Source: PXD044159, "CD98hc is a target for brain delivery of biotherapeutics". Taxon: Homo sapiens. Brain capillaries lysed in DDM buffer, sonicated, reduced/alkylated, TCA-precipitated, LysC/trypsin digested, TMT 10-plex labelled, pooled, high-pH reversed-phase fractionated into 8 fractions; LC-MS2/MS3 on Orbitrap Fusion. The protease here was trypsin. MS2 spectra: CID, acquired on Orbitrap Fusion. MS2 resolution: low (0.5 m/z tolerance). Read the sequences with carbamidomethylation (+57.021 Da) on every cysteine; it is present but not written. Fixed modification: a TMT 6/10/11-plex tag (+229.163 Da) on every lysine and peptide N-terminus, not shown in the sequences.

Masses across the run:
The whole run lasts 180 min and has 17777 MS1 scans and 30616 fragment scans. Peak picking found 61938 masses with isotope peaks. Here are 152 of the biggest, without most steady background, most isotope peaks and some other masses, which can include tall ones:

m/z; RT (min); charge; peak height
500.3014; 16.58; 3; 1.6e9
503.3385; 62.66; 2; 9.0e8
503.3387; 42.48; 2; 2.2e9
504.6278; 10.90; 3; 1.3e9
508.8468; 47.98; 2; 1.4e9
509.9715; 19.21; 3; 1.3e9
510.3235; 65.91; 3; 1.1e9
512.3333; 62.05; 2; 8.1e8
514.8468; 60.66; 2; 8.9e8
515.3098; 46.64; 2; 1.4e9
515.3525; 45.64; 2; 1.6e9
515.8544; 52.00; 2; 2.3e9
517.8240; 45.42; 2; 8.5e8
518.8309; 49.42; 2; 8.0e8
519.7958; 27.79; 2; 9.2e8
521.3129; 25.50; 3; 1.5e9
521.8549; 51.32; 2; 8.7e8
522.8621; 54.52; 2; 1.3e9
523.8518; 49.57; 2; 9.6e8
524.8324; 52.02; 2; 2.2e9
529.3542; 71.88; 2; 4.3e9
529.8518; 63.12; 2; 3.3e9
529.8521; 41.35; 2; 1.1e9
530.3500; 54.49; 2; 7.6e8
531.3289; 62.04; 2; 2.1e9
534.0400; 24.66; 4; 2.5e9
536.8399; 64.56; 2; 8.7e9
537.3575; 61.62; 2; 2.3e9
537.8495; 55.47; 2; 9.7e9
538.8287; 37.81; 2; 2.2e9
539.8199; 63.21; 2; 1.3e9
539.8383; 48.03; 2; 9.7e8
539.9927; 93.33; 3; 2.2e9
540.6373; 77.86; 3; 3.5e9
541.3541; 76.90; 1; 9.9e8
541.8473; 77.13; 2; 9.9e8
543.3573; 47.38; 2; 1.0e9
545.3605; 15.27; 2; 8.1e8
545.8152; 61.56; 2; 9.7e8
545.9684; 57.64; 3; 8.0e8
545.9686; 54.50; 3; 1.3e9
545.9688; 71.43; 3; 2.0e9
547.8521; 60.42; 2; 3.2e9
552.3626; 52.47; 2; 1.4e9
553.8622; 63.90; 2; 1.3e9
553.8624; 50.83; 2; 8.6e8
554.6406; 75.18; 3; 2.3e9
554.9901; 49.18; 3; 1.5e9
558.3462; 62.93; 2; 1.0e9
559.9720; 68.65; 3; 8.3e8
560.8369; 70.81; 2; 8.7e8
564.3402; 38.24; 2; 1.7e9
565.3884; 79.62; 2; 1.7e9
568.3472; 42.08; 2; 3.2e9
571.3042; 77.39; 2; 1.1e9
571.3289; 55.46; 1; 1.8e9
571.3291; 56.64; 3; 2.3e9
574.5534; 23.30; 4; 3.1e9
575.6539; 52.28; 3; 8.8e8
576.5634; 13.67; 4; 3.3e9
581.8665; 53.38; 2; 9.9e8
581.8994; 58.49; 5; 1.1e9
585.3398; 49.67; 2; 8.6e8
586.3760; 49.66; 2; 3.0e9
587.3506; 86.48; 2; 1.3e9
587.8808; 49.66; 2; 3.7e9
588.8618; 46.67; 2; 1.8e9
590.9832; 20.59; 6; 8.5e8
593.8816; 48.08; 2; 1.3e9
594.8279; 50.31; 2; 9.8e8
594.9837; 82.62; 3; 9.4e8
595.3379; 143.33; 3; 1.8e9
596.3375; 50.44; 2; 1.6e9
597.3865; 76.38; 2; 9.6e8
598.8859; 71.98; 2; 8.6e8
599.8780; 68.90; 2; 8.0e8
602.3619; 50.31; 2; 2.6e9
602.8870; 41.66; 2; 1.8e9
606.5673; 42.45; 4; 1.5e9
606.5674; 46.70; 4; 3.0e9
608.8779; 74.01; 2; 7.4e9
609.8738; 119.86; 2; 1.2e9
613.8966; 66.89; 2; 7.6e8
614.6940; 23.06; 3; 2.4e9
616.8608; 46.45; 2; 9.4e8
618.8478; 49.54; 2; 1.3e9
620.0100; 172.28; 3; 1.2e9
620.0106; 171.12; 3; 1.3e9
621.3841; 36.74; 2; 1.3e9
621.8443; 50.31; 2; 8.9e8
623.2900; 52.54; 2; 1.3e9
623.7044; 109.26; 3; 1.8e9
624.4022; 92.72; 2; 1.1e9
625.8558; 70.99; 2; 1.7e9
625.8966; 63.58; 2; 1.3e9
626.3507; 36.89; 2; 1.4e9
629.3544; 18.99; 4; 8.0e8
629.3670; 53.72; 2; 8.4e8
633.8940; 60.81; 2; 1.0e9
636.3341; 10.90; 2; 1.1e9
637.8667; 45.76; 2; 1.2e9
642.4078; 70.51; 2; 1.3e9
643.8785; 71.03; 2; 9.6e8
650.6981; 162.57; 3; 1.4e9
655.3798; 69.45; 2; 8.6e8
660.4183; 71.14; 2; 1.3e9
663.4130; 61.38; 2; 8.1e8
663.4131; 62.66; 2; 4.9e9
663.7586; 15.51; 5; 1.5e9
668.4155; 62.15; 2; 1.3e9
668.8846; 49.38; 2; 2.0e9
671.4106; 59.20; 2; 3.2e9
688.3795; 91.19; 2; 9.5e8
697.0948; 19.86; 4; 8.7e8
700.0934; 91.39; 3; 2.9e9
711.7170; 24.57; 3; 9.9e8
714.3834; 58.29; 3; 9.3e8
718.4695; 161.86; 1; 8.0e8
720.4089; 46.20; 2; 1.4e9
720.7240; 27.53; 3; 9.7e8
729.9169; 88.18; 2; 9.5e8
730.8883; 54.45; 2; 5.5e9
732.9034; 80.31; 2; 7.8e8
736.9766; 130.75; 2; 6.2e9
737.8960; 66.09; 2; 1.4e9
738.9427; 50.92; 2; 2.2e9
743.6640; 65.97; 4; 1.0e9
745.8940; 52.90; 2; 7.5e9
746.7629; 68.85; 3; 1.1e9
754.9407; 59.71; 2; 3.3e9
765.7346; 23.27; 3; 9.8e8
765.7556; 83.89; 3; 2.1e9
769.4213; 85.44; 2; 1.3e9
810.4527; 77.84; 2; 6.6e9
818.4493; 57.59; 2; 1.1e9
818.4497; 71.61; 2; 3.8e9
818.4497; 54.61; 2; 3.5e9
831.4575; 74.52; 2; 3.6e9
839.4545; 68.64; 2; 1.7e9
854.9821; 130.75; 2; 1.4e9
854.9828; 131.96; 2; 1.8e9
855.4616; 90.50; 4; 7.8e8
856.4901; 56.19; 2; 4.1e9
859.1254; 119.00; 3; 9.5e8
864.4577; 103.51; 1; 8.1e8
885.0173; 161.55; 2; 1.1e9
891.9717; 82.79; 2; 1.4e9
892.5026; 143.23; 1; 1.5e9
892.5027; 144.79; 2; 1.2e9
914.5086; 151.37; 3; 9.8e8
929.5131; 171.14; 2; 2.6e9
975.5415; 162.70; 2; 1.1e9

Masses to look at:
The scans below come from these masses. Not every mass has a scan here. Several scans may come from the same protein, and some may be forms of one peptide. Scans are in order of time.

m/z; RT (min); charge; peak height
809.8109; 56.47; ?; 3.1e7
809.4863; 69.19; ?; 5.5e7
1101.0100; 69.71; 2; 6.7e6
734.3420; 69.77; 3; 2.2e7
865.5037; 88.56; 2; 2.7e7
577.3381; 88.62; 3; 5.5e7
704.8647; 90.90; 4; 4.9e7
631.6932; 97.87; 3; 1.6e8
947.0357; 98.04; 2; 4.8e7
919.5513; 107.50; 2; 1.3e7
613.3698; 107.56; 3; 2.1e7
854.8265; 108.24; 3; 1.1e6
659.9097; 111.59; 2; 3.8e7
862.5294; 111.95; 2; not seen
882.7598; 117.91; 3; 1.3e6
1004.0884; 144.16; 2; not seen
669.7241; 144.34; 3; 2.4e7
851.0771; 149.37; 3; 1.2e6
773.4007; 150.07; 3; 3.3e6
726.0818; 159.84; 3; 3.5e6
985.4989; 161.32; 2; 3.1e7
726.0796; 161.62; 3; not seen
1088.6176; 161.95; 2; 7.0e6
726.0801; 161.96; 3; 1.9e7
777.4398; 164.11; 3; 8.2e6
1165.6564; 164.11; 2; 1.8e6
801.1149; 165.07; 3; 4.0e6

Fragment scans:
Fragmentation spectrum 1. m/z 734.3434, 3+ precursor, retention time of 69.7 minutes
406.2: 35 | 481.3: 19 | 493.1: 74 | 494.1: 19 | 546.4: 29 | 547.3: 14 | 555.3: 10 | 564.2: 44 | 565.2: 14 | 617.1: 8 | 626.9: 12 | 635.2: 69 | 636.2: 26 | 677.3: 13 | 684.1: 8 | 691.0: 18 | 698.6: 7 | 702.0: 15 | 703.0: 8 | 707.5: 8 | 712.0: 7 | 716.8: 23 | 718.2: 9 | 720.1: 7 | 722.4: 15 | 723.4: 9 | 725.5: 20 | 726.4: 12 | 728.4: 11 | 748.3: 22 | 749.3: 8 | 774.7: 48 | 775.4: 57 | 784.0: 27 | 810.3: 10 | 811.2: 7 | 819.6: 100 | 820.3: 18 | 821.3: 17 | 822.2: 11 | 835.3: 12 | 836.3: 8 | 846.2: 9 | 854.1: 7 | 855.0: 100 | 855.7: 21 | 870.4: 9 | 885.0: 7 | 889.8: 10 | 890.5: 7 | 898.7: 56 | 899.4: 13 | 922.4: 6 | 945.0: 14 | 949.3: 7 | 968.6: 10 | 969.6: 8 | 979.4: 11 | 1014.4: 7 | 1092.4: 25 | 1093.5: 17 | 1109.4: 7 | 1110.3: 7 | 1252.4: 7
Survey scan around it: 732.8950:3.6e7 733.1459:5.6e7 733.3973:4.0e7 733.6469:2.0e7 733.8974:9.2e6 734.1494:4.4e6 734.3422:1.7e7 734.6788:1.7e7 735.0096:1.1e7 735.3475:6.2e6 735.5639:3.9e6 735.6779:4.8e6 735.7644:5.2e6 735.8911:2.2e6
Fragment ions: 406.2 y3; 493.1 y4; 564.2 y5; 635.2 y6; 949.3 y9; 1109.4 y10; 555.3 y10^2+; 677.3 b4; 748.3 b5; 835.3 b6; 922.4 b7; 979.4 b8; 1092.4 b9; 1252.4 b10; 626.9 b10^2+; 691.0 b11^2+; 784.0 b13^2+; 819.6 b14^2+; 855.0 b15^2+; 898.7 b16^2+; 1014.4 b18^2+; 617.1 y6-H2O; 718.2 y14-H2O^2+; 725.5 b12-H2O^2+; 774.7 b13-H2O^2+; 810.3 b14-H2O^2+; 728.4 p-H2O^3+; 494.1 y4 iso1; 565.2 y5 iso1; 636.2 y6 iso1; 749.3 b5 iso1; 836.3 b6 iso1; 1093.5 b9 iso1
Match: CGVMASSGLCQSVAASCAR (very strong, 99%)
Protein: Microfibrillar-associated protein 2 (MFAP2, P55001)

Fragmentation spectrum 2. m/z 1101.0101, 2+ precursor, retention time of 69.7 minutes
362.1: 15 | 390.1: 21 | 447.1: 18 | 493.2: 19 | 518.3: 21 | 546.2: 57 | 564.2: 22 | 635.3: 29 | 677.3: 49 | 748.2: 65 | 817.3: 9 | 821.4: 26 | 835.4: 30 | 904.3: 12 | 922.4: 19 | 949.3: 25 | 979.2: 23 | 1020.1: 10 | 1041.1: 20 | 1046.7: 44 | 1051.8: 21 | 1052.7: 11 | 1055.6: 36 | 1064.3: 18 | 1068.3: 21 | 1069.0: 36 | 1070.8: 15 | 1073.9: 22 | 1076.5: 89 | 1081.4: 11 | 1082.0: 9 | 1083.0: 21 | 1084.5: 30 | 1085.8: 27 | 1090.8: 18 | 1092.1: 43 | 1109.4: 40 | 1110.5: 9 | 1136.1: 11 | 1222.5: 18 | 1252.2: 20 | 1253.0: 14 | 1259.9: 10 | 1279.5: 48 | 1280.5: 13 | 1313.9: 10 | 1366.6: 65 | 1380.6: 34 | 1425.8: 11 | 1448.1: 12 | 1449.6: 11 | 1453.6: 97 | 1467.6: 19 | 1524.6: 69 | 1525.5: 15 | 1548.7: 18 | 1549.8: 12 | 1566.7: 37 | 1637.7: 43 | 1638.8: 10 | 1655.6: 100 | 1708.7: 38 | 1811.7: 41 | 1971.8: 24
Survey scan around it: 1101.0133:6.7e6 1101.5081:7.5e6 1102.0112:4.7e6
The same neutral mass as scan 1, in a different charge state and at about the same time. Recurring here: that scan's b5, b6, b7, y4, y5, y6, y9 and y10.
Fragment ions: 493.2 y4; 564.2 y5; 635.3 y6; 821.4 y8; 949.3 y9; 1109.4 y10; 1222.5 y11; 1279.5 y12; 1366.6 y13; 1453.6 y14; 1524.6 y15; 1655.6 y16; 1811.7 y18; 390.1 b1; 447.1 b2; 546.2 b3; 677.3 b4; 748.2 b5; 835.4 b6; 922.4 b7; 1380.6 b11; 1467.6 b12; 1566.7 b13; 1637.7 b14; 1708.7 b15; 817.3 b6-H2O; 904.3 b7-H2O; 1449.6 b12-H2O; 1548.7 b13-H2O; 362.1 a1; 518.3 a3; 1092.1 p-H2O^2+; 1110.5 y10 iso1; 1280.5 y12 iso1; 1525.5 y15 iso1; 1549.8 b13-H2O iso1; 1638.8 b14 iso1
Match: CGVMASSGLCQSVAASCAR (very strong, 99%)
Protein: Microfibrillar-associated protein 2 (MFAP2, P55001)

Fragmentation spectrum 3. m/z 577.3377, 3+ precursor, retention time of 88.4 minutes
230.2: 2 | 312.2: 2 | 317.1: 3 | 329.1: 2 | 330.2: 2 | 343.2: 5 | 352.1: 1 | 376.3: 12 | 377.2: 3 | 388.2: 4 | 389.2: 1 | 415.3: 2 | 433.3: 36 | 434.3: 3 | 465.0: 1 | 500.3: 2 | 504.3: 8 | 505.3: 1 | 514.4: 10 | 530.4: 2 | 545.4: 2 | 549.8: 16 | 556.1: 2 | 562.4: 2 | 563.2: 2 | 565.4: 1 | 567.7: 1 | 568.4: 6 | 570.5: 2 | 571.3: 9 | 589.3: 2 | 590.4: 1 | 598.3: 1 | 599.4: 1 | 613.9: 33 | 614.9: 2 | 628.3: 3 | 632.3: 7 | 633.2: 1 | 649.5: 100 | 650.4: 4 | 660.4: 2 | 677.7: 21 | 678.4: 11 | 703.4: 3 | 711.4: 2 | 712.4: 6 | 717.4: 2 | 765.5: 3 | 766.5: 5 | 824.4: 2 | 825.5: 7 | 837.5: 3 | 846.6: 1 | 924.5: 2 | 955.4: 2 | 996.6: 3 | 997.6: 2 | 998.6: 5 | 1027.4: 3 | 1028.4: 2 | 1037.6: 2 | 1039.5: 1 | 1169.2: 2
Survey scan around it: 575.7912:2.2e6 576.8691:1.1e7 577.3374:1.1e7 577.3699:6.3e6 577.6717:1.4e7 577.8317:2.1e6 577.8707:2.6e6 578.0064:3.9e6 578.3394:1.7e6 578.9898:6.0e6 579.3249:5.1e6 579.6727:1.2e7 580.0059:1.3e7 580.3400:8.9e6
Fragment ions: 376.3 y1; 433.3 y2; 504.3 y3; 632.3 y5; 703.4 y6; 343.2 b1; 1027.4 b9; 514.4 b9^2+; 549.8 b10^2+; 613.9 b12^2+; 649.5 b13^2+; 677.7 b14^2+; 996.6 y10-NH3; 571.3 p-H2O^3+; 377.2 y1 iso1; 434.3 y2 iso1; 505.3 y3 iso1; 633.2 y5 iso1; 997.6 y10-NH3 iso1; 1028.4 b9 iso1
Match: LPGYGPGGVAGAAGK (very strong, 99%)
Protein: a variant or close relative of Elastin (ELN, P15502)

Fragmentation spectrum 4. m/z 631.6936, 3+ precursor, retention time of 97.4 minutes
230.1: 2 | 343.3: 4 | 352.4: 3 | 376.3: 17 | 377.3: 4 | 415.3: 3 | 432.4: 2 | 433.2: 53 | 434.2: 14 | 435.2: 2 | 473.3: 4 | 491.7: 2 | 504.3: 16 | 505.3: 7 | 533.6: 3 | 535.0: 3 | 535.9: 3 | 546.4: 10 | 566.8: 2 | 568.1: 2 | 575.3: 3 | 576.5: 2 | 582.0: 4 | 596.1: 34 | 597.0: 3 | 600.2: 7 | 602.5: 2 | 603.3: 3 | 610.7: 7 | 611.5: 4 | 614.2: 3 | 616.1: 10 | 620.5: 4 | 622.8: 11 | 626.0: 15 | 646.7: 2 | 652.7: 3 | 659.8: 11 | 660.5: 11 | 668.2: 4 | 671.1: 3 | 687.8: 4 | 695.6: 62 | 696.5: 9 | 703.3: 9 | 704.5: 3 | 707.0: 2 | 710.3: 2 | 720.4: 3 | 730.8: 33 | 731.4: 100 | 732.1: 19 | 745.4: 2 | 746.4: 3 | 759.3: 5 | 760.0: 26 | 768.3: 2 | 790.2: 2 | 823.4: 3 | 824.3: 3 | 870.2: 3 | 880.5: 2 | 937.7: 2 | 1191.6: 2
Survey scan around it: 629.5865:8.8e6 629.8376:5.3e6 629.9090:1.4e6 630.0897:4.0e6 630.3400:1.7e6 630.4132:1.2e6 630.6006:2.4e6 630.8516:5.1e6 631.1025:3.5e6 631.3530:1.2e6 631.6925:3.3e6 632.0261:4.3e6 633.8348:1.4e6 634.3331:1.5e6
Fragment ions: 376.3 y1; 433.2 y2; 504.3 y3; 703.3 y6; 343.3 b1; 603.3 b3; 823.4 b5; 880.5 b6; 546.4 b9^2+; 596.1 b10^2+; 659.8 b12^2+; 695.6 b13^2+; 731.4 b14^2+; 415.3 y2-H2O; 626.0 p-H2O^3+; 377.3 y1 iso1; 434.2 y2 iso1; 505.3 y3 iso1; 704.5 y6 iso1
Match: LPYGYGPGGVAGAAGK (very strong, 99%)
Protein: Elastin (ELN, P15502)

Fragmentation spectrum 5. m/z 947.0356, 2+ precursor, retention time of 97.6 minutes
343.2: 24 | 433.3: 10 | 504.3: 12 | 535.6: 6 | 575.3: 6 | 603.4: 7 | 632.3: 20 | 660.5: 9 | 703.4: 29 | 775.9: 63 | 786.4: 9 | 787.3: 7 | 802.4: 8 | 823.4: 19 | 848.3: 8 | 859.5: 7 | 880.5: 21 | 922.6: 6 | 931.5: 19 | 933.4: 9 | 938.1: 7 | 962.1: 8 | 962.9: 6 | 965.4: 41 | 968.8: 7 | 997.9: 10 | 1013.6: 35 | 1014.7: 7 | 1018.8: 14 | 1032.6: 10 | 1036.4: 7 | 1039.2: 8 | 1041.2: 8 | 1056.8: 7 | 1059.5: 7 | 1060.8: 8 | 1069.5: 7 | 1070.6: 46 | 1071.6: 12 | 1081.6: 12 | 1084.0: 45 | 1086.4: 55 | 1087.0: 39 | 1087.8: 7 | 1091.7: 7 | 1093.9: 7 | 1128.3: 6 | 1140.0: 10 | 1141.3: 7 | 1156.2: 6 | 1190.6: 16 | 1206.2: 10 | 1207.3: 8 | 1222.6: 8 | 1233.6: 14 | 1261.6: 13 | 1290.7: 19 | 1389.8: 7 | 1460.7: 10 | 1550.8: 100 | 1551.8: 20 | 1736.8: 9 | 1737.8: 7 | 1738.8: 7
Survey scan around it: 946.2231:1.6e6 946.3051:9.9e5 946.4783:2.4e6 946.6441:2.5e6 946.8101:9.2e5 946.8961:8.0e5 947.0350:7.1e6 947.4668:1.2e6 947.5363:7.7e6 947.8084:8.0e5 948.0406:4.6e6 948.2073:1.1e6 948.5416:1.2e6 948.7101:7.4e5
The same neutral mass as scan 4, at another charge and at about the same time. Recurring here: scan 4's b1, b3, b5, b6, y2, y3 and y6.
Fragment ions: 433.3 y2; 504.3 y3; 632.3 y5; 703.4 y6; 802.4 y7; 859.5 y8; 1013.6 y10; 1070.6 y11; 1233.6 y12; 1290.7 y13; 1550.8 y15; 775.9 y15^2+; 343.2 b1; 603.4 b3; 660.5 b4; 823.4 b5; 880.5 b6; 1091.7 b9; 1190.6 b10; 1261.6 b11; 1389.8 b13; 1460.7 b14; 938.1 p-H2O^2+; 1014.7 y10 iso1; 1071.6 y11 iso1; 1551.8 y15 iso1
Match: LPYGYGPGGVAGAAGK (very strong, 99%)
Protein: Elastin (ELN, P15502)

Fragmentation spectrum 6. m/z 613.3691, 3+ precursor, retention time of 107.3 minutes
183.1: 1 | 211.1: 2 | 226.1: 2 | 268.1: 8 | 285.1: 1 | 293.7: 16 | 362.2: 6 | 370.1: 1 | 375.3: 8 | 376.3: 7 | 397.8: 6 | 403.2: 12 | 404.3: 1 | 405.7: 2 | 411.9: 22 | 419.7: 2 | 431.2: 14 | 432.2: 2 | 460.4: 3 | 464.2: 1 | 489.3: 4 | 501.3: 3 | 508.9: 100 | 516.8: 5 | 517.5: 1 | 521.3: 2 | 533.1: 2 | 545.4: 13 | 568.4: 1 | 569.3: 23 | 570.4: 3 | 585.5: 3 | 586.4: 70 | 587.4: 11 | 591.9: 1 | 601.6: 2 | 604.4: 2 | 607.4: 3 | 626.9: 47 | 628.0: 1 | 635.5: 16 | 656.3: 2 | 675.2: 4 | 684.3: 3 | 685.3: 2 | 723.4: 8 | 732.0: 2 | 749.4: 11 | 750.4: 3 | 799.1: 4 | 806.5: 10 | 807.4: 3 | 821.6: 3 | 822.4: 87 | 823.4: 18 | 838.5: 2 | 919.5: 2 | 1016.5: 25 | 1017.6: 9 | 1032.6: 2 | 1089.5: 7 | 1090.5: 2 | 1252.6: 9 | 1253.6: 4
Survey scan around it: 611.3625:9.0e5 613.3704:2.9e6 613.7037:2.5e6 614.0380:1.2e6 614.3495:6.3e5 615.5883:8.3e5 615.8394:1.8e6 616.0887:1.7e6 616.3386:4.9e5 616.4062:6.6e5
Fragment ions: 489.3 y2; 586.4 y3; 293.7 y3^2+; 749.4 y4; 375.3 y4^2+; 806.5 y5; 1016.5 y7; 508.9 y7^2+; 635.5 y10^2+; 569.3 b4; 723.4 b6; 362.2 b6^2+; 822.4 b7; 411.9 b7^2+; 1032.6 b9; 516.8 b9^2+; 1089.5 b10; 545.4 b10^2+; 1252.6 b11; 626.9 b11^2+; 732.0 b13^2+; 403.2 b7-H2O^2+ or b7-NH3^2+; 607.4 p-H2O^3+; 570.4 b4 iso1; 587.4 y3 iso1; 750.4 y4 iso1; 807.4 y5 iso1; 823.4 b7 iso1; 1017.6 y7 iso1; 1090.5 b10 iso1; 1253.6 b11 iso1
Match: GGPQPGVPLGYPIK (very strong, 99%)
Protein: Elastin (ELN, P15502)

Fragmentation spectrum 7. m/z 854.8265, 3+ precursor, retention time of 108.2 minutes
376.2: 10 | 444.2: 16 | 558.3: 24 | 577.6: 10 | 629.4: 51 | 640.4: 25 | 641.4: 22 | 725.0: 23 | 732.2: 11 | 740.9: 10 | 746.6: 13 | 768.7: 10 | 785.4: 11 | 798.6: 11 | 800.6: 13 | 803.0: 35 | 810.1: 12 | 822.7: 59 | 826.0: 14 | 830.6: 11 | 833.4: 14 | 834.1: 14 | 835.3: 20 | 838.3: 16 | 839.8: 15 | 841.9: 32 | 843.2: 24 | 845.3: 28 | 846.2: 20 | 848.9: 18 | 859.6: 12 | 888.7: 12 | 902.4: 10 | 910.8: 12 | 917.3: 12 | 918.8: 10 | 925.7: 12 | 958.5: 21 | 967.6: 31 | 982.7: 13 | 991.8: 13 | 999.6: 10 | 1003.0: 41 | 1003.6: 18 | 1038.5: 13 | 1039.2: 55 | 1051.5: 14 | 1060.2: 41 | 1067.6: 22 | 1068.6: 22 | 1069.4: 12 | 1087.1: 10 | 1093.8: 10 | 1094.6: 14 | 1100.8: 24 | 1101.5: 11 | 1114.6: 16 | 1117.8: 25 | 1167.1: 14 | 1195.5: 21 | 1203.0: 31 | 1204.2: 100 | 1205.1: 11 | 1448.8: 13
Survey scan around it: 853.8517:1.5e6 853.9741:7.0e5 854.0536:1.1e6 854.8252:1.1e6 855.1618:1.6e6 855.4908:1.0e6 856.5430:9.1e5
Fragment ions: no ion series assigned
Match: no peptide assigned

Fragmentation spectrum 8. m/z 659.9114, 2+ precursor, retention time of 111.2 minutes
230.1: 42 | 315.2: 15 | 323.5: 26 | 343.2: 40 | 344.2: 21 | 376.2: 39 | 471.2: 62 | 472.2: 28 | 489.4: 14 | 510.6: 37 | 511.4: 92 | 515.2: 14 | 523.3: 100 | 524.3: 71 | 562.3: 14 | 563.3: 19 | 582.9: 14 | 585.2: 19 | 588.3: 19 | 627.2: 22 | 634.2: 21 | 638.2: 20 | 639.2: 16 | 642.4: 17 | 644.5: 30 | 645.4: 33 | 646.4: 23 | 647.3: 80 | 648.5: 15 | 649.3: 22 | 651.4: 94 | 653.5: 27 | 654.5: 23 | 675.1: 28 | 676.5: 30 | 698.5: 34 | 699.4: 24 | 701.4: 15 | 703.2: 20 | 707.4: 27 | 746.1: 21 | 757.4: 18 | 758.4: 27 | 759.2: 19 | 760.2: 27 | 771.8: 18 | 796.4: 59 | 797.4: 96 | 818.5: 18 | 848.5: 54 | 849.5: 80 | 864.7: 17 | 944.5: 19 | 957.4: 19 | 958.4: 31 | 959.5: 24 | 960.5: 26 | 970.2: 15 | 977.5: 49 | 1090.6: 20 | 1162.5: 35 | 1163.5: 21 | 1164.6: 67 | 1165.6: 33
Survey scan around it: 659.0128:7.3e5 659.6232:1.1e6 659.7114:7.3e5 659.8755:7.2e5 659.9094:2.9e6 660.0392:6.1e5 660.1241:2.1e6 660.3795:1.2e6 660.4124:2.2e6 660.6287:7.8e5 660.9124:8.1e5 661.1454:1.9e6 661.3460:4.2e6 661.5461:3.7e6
Fragment ions: 376.2 y1; 562.3 y2; 675.1 y3; 343.2 b1; 515.2 b3; 644.5 b4; 757.4 b5; 315.2 a1
Match: LTAEIWK (weak, 55%) or LQPLDFK (very weak, 20%) or other (very weak, 25%)
The evidence is split between these peptides.
Protein: Myosin-14 (MYH14, Q7Z406), if the peptide is right

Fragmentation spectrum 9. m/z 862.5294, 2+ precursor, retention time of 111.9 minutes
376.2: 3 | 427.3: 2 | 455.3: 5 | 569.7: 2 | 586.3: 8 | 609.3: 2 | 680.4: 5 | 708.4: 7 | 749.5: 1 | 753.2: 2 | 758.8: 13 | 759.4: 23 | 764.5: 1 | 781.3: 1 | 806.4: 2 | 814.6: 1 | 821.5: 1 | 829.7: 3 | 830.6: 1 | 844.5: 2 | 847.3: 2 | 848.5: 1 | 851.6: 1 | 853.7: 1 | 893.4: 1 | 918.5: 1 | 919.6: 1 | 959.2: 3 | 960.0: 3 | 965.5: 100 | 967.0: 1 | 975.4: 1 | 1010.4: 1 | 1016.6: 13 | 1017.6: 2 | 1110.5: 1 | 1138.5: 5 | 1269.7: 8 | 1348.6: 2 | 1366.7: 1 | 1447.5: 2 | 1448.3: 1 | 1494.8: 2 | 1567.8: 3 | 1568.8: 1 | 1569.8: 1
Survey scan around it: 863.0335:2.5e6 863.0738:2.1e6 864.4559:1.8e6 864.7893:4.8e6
Against scan 6, the neutral mass is about 114.04 Da lighter. The peaks in common include scan 6's y3, y5 and y7. Shifted by that mass: that scan's b4 to 455.3 (b2 here), b7 to 708.4 (b5 here), b9 to 918.5 (b7 here), b11 to 1138.5 (b9 here).
Fragment ions: 376.2 y1; 586.3 y3; 806.4 y5; 1016.6 y7; 1269.7 y10; 455.3 b2; 708.4 b5; 918.5 b7; 1138.5 b9; 1348.6 b11; 680.4 a5; 1017.6 y7 iso1
Match: PQPGVPLGYPIK (very strong, 99%)
Protein: Elastin (ELN, P15502)

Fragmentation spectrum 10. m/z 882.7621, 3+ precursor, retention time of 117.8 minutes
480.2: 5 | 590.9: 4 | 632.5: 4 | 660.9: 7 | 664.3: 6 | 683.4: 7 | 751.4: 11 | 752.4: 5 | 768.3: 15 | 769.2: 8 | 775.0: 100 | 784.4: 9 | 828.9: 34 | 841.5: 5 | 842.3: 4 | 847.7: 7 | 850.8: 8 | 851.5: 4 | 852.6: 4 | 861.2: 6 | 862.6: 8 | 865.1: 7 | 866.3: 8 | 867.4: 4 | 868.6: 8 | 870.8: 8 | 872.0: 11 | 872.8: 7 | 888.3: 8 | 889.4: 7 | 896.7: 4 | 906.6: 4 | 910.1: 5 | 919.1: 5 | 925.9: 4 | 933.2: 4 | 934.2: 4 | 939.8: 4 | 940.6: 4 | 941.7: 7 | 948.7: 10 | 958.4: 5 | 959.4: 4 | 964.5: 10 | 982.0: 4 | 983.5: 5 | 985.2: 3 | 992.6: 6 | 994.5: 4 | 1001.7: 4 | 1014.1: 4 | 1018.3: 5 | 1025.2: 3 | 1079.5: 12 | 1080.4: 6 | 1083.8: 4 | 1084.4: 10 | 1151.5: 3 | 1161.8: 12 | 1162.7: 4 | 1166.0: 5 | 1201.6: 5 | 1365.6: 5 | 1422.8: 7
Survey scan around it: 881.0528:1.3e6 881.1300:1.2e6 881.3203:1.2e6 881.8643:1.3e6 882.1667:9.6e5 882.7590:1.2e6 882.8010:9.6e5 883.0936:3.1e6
Fragment ions: 480.2 y4; 664.3 y6; 751.4 y7; 888.3 y8; 1161.8 y10; 1365.6 y12; 683.4 y12^2+; 784.4 y14^2+; 768.3 b5; 964.5 b7; 1079.5 b8; 948.7 b15^2+; 870.8 b14-H2O^2+; 1084.4 b18^2+ or y19-H2O^2+; 752.4 y7 iso1; 769.2 b5 iso1; 1080.4 b8 iso1; 1162.7 y10 iso1
Match: GSSCFPVDTTGFCLHSAIYAAR (very strong, 99%)
Protein: Beta-adducin (ADD2, P35612)

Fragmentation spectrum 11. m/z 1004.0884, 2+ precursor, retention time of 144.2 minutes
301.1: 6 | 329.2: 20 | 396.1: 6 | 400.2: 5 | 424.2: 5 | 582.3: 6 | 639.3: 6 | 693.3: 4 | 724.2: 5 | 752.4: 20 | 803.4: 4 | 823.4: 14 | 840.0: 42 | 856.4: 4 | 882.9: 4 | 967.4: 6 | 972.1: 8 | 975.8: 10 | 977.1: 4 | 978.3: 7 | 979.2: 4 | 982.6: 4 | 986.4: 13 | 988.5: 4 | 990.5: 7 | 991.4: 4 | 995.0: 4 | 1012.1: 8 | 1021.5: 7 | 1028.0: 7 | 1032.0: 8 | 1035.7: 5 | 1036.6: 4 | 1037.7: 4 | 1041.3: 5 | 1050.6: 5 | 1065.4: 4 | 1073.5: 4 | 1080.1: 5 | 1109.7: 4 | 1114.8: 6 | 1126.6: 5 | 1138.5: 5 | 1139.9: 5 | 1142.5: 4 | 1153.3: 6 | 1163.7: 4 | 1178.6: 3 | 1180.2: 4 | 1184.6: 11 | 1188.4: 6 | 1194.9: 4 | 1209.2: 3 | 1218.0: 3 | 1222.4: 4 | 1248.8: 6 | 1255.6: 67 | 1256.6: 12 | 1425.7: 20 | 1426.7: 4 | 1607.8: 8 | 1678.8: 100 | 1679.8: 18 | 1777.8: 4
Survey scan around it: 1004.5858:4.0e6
Fragment ions: 400.2 y4; 823.4 y9; 986.4 y10; 1142.5 y12; 1255.6 y13; 1425.7 y15; 1678.8 y18; 840.0 y18^2+; 329.2 b1; 582.3 b4; 639.3 b5; 752.4 b6; 1021.5 b9; 1184.6 b10; 1607.8 b15; 301.1 a1; 995.0 p-H2O^2+; 1256.6 y13 iso1; 1426.7 y15 iso1; 1679.8 y18 iso1
Match: VPGVGLP[Oxidation]GVYPGGVLPGAR (weak, 40%) or other (weak, 60%)
Protein: Elastin (ELN, P15502), if the peptide is right

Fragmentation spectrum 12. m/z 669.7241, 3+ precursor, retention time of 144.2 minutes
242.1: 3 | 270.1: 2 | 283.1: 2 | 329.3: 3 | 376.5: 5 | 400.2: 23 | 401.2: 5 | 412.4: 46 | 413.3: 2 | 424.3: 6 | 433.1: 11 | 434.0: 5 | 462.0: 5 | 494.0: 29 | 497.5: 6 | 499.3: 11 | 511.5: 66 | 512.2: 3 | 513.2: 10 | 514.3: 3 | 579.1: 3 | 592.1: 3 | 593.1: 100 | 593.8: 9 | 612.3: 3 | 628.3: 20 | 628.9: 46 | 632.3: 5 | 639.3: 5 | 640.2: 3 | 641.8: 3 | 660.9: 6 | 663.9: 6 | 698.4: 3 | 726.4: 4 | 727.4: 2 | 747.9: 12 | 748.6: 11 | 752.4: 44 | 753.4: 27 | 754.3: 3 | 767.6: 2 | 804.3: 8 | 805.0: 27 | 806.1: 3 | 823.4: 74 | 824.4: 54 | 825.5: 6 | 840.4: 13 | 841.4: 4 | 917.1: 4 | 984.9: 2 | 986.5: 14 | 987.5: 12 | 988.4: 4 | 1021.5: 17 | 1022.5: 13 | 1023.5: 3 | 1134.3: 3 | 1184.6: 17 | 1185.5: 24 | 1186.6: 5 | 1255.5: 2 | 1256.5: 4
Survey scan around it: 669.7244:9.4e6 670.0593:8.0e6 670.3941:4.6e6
Fragment ions: 400.2 y4; 513.2 y5; 612.3 y6; 726.4 y8; 823.4 y9; 412.4 y9^2+; 986.5 y10; 494.0 y10^2+; 1255.5 y13; 628.3 y13^2+; 840.4 y18^2+; 639.3 b5; 752.4 b6; 433.1 b7^2+; 1021.5 b9; 511.5 b9^2+; 1184.6 b10; 593.1 b10^2+; 698.4 b13^2+; 747.9 b14^2+; 804.3 b15^2+; 917.1 b18^2+; 632.3 b11-H2O^2+; 660.9 b12-H2O^2+; 401.2 y4 iso1; 514.3 y5 iso1; 640.2 b5 iso1; 727.4 y8 iso1; 753.4 b6 iso1; 1022.5 b9 iso1
Match: VPGVGLP[Oxidation]GVYPGGVLPGAR (moderate, 75%) or other (very weak, 25%)
Protein: Elastin (ELN, P15502), if the peptide is right

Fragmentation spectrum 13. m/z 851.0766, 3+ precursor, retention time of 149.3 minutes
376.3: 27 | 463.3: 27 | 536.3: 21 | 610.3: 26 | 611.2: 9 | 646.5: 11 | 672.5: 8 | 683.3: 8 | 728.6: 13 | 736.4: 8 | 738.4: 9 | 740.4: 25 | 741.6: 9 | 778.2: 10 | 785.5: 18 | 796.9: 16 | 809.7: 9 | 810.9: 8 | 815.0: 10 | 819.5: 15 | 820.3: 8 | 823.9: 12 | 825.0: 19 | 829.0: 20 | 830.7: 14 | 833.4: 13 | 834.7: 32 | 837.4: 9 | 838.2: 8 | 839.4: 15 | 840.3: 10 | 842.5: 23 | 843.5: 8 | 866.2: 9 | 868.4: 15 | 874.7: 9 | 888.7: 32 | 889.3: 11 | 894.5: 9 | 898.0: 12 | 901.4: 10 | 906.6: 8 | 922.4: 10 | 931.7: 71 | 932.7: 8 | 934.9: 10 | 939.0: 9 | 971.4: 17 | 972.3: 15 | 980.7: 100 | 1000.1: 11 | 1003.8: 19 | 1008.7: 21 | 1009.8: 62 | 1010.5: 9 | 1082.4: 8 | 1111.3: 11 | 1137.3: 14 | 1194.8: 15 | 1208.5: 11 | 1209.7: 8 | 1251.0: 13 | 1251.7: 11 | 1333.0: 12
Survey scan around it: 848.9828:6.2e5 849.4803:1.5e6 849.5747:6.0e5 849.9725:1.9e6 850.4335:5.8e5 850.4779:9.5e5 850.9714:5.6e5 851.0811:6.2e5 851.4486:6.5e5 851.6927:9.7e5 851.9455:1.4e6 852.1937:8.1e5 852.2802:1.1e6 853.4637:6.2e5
Fragment ions: 376.3 y1; 536.3 y2; 683.3 y3; 740.4 y4; 868.4 y5; 672.5 y9^2+; 815.0 y12^2+; 1208.5 b8; 842.5 b12^2+; 906.6 b13^2+; 934.9 b14^2+; 1008.7 b15^2+; 834.7 y13-H2O^2+; 646.5 b9-H2O^2+; 833.4 b12-H2O^2+; 1010.5 a6; 1209.7 b8 iso1
Match: WYWTGDVATMNEQGFCK (very strong, 99%)
Protein: Medium-chain acyl-CoA ligase ACSF2, mitochondrial (ACSF2, Q96CM8)

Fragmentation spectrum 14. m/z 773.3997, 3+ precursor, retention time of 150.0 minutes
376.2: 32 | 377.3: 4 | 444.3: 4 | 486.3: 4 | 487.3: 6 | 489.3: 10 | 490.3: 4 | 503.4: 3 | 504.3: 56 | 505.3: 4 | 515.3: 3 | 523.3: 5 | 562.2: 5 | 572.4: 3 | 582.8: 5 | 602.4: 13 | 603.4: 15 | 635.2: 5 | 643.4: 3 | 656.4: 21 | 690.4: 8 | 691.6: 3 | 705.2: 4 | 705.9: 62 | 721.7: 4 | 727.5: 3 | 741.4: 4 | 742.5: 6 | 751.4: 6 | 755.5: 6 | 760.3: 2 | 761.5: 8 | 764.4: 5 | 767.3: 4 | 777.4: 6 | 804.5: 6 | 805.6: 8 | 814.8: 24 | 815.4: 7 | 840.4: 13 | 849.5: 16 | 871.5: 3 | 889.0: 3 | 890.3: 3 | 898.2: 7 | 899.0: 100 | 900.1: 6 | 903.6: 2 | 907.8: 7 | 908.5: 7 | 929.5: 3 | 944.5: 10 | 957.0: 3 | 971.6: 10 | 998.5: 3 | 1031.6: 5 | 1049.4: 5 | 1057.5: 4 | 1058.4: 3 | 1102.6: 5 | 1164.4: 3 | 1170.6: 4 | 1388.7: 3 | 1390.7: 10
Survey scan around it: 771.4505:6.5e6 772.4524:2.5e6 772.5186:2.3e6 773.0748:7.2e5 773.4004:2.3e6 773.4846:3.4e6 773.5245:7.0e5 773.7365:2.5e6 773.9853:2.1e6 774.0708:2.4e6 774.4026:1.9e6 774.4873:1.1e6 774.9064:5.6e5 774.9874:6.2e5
Fragment ions: 376.2 y1; 504.3 y2; 603.4 y3; 690.4 y4; 777.4 y5; 908.5 y6; 635.2 y9^2+; 562.2 b3; 1049.4 b7; 582.8 b8^2+; 656.4 b9^2+; 705.9 b10^2+; 814.8 b12^2+; 486.3 y2-H2O; 487.3 y2-NH3; 849.5 b13-H2O^2+; 899.0 b14-H2O^2+; 377.3 y1 iso1; 505.3 y2 iso1; 691.6 y4 iso1
Match: CTAPQYVDFVMSSVQK (very strong, 99%)
Protein: MOB kinase activator 2 (MOB2, Q70IA6)

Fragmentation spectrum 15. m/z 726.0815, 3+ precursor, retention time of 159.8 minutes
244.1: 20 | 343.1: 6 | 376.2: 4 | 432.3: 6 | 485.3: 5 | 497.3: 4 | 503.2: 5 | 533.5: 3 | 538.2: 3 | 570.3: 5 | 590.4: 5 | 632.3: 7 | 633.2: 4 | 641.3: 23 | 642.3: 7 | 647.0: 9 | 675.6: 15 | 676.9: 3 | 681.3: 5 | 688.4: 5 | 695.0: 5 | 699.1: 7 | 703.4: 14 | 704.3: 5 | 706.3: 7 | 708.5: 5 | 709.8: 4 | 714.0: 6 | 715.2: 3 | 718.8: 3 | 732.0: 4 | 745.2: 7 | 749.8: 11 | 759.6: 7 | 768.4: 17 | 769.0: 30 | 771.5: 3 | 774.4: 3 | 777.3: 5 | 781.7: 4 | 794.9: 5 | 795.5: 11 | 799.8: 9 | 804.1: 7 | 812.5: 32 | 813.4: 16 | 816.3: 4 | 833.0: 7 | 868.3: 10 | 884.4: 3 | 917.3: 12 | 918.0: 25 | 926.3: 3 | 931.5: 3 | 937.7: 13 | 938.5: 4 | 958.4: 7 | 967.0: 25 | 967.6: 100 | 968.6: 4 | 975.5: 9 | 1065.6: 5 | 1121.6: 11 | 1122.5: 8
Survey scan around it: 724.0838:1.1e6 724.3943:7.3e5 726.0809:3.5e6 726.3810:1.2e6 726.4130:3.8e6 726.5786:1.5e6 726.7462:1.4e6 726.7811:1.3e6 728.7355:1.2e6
Fragment ions: 244.1 y2; 343.1 y3; 570.3 y6; 641.3 y7; 884.4 y10; 812.5 b8; 1065.6 b11; 590.4 b13^2+; 647.0 b14^2+; 675.6 b15^2+; 768.4 b17^2+; 804.1 b18^2+; 868.3 b20^2+; 918.0 b21^2+; 967.0 b22^2+; 642.3 y7 iso1; 813.4 b8 iso1
Match: AGAGLGGVPGVGGLGVSAGAVVPQ (strong, 90%)
Protein: Elastin (ELN, P15502)

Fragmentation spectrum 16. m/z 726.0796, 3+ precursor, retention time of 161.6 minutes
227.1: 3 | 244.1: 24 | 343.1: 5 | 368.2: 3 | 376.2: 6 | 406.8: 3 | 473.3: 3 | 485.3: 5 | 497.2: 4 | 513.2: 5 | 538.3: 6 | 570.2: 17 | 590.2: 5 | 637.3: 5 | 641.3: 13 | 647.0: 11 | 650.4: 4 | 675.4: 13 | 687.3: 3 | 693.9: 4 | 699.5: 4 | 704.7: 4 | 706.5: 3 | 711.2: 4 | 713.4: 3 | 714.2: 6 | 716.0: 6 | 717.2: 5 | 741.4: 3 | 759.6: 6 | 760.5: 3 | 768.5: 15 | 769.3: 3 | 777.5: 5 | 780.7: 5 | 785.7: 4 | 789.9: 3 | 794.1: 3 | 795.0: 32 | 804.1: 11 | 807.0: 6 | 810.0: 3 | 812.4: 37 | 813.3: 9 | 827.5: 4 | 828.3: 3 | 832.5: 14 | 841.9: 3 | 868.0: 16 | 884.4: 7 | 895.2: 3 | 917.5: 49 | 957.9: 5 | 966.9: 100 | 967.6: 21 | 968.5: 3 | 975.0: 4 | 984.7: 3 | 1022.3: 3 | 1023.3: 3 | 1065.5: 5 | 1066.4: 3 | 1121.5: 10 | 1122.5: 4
The same precursor as scan 15, but 2 min later. Shared peaks include scan 15's b20^2+, b21^2+, b22^2+, y2, y3, y6, y7 and y10.
Fragment ions: 244.1 y2; 343.1 y3; 513.2 y5; 570.2 y6; 641.3 y7; 827.5 y9; 884.4 y10; 713.4 b7; 812.4 b8; 1065.5 b11; 590.2 b13^2+; 647.0 b14^2+; 675.4 b15^2+; 768.5 b17^2+; 804.1 b18^2+; 832.5 b19^2+; 868.0 b20^2+; 917.5 b21^2+; 966.9 b22^2+; 795.0 b18-H2O^2+; 813.3 b8 iso1; 1066.4 b11 iso1
Match: AGAGLGGVPGVGGLGVSAGAVVPQ (very strong, 99%)
Protein: Elastin (ELN, P15502)

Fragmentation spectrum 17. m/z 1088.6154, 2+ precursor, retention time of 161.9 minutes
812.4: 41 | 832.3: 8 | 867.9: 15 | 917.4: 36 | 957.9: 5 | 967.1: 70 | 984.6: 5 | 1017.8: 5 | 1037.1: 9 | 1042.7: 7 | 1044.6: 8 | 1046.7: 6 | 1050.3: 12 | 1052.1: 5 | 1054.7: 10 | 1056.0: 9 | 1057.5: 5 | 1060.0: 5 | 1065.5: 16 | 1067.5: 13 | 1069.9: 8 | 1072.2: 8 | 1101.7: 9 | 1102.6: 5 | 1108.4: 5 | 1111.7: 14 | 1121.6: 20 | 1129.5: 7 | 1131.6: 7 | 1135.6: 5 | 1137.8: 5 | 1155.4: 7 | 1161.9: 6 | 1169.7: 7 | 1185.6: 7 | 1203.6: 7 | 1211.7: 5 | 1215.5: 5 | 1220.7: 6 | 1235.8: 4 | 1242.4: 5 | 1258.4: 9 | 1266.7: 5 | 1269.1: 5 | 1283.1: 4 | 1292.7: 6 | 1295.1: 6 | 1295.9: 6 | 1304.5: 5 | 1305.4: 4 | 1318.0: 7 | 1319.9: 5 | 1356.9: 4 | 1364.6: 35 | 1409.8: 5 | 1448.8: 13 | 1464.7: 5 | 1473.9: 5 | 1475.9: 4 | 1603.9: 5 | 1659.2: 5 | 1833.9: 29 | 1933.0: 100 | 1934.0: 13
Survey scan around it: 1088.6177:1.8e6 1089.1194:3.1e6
Fragment ions: 1054.7 y12; 1111.7 y13; 1364.6 y16; 812.4 b8; 1065.5 b11; 1292.7 b14; 1448.8 b16; 1833.9 b21; 1933.0 b22; 1934.0 b22 iso1
Match: AGAGLGGVPGVGGLGVSAGAVVPQ (strong, 90%)
Protein: Elastin (ELN, P15502)

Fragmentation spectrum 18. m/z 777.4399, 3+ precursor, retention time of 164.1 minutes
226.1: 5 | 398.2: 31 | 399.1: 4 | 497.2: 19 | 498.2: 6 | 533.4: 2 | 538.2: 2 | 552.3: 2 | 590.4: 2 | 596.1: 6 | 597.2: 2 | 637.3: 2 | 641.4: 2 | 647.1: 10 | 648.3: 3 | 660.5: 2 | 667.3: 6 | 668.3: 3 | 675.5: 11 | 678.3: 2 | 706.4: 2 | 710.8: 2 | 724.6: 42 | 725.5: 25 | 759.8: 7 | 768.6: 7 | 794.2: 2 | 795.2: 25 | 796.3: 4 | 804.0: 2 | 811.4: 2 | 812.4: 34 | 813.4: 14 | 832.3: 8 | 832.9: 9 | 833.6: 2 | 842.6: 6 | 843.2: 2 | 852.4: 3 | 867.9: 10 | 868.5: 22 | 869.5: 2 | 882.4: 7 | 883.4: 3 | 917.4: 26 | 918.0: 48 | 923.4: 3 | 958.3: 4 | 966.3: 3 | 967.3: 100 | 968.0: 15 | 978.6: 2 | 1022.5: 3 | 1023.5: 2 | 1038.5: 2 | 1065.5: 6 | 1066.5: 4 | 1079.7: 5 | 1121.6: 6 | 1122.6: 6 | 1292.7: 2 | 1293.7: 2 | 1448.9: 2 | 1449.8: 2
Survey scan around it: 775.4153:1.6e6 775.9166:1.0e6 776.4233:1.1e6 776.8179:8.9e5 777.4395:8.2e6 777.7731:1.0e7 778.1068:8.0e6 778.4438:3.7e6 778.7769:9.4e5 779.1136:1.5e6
Compared with scan 15, the neutral mass is about 154.08 Da heavier. Recurring here: that scan's b8, b11, b14^2+, b15^2+, b17^2+, b18^2+, b20^2+ and b22^2+. Moved by the same mass: that scan's y2 to 398.2 (y4 here), y3 to 497.2 (y5 here), y10 to 1038.5 (y12 here).
Fragment ions: 398.2 y4; 497.2 y5; 667.3 y7; 882.4 y10; 1038.5 y12; 812.4 b8; 1065.5 b11; 1122.6 b12; 1292.7 b14; 647.1 b14^2+; 675.5 b15^2+; 724.6 b16^2+; 768.6 b17^2+; 804.0 b18^2+; 832.9 b19^2+; 867.9 b20^2+; 917.4 b21^2+; 967.3 b22^2+; 1079.7 b24^2+; 706.4 y8-H2O; 795.2 b18-H2O^2+ or y9; 399.1 y4 iso1; 498.2 y5 iso1; 668.3 y7 iso1; 813.4 b8 iso1; 883.4 y10 iso1; 1066.5 b11 iso1; 1293.7 b14 iso1
Match: AGAGLGGVPGVGGLGVSAGAVVPQPG (strong, 90%)
Protein: Elastin (ELN, P15502)

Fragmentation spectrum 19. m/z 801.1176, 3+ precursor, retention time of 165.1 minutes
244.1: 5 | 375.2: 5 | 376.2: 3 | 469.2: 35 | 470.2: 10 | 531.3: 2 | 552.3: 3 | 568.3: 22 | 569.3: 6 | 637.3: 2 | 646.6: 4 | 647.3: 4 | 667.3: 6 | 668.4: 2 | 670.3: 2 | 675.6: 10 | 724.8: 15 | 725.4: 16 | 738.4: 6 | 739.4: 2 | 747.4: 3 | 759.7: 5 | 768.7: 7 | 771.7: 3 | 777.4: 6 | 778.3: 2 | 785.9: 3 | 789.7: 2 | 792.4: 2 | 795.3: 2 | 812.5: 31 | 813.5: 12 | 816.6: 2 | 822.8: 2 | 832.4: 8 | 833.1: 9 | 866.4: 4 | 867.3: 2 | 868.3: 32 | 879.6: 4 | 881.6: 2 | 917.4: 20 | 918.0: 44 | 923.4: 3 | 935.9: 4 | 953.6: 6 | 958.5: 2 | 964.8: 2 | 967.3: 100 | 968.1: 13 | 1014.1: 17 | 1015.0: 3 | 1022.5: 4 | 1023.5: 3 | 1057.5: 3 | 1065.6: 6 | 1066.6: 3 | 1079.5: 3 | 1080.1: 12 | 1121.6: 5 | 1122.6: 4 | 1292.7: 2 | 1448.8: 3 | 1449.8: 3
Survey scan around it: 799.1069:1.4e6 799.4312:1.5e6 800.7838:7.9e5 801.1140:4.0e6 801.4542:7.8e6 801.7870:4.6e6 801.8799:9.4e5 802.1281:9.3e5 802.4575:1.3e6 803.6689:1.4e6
Relative to scan 18, this peptide measures about 71.03 Da heavier. Shared peaks include that scan's b8, b11, b14, b15^2+, b20^2+, b21^2+, b22^2+ and b24^2+. Moved by the same mass: scan 18's y4 to 469.2 (y5 here), y5 to 568.3 (y6 here), y7 to 738.4 (y8 here), y10 to 953.6 (y11 here).
Fragment ions: 244.1 y3; 469.2 y5; 568.3 y6; 667.3 y7; 738.4 y8; 866.4 y10; 953.6 y11; 812.5 b8; 1065.6 b11; 1292.7 b14; 675.6 b15^2+; 1448.8 b16; 725.4 b16^2+; 832.4 b19^2+; 868.3 b20^2+; 917.4 b21^2+; 967.3 b22^2+; 1080.1 b24^2+; 777.4 y9-H2O; 470.2 y5 iso1; 569.3 y6 iso1; 668.4 y7 iso1; 739.4 y8 iso1; 778.3 y9-H2O iso1; 813.5 b8 iso1; 867.3 y10 iso1; 1066.6 b11 iso1; 1449.8 b16 iso1
Match: AGAGLGGVPGVGGLGVSAGAVVPQPGA (strong, 90%)
Protein: Elastin (ELN, P15502)

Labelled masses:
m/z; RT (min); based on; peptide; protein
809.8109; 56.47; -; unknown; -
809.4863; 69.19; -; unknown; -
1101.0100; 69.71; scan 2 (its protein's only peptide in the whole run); CGVMASSGLCQSVAASCAR; MFAP2 (rests on one peptide)
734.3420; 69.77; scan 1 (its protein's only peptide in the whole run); CGVMASSGLCQSVAASCAR; MFAP2 (rests on one peptide)
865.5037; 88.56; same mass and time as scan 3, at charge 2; LPGYGPGGVAGAAGK; a variant or close relative of ELN
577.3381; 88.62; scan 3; LPGYGPGGVAGAAGK; a variant or close relative of ELN
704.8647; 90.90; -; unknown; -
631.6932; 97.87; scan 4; LPYGYGPGGVAGAAGK; ELN
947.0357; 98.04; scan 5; LPYGYGPGGVAGAAGK; ELN
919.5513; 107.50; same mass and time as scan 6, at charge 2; GGPQPGVPLGYPIK; ELN
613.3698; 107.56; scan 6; GGPQPGVPLGYPIK; ELN
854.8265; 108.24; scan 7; unknown; -
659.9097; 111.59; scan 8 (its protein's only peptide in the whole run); LTAEIWK (uncertain); MYH14, if the peptide is right (rests on one peptide)
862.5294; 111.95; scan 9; PQPGVPLGYPIK; ELN
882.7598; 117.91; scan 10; GSSCFPVDTTGFCLHSAIYAAR; ADD2
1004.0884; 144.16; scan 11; VPGVGLP[Oxidation]GVYPGGVLPGAR (only a guess); ELN, if the peptide is right
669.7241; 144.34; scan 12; VPGVGLP[Oxidation]GVYPGGVLPGAR (uncertain); ELN, if the peptide is right
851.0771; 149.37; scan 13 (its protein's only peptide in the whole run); WYWTGDVATMNEQGFCK; ACSF2 (rests on one peptide)
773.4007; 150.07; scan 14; CTAPQYVDFVMSSVQK; MOB2
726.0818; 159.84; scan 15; AGAGLGGVPGVGGLGVSAGAVVPQ; ELN
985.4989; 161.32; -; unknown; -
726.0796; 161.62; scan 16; AGAGLGGVPGVGGLGVSAGAVVPQ; ELN
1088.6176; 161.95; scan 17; AGAGLGGVPGVGGLGVSAGAVVPQ; ELN
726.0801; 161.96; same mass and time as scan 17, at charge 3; AGAGLGGVPGVGGLGVSAGAVVPQ; ELN
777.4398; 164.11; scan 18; AGAGLGGVPGVGGLGVSAGAVVPQPG; ELN
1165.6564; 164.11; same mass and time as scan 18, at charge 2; AGAGLGGVPGVGGLGVSAGAVVPQPG; ELN
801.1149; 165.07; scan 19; AGAGLGGVPGVGGLGVSAGAVVPQPGA; ELN

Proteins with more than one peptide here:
- Scans 3, 4, 5, 6, 9, 15, 16, 17, 18 and 19: 7 peptides of Elastin (ELN, P15502) or of its close relatives. Scans 11 and 12 may belong here too.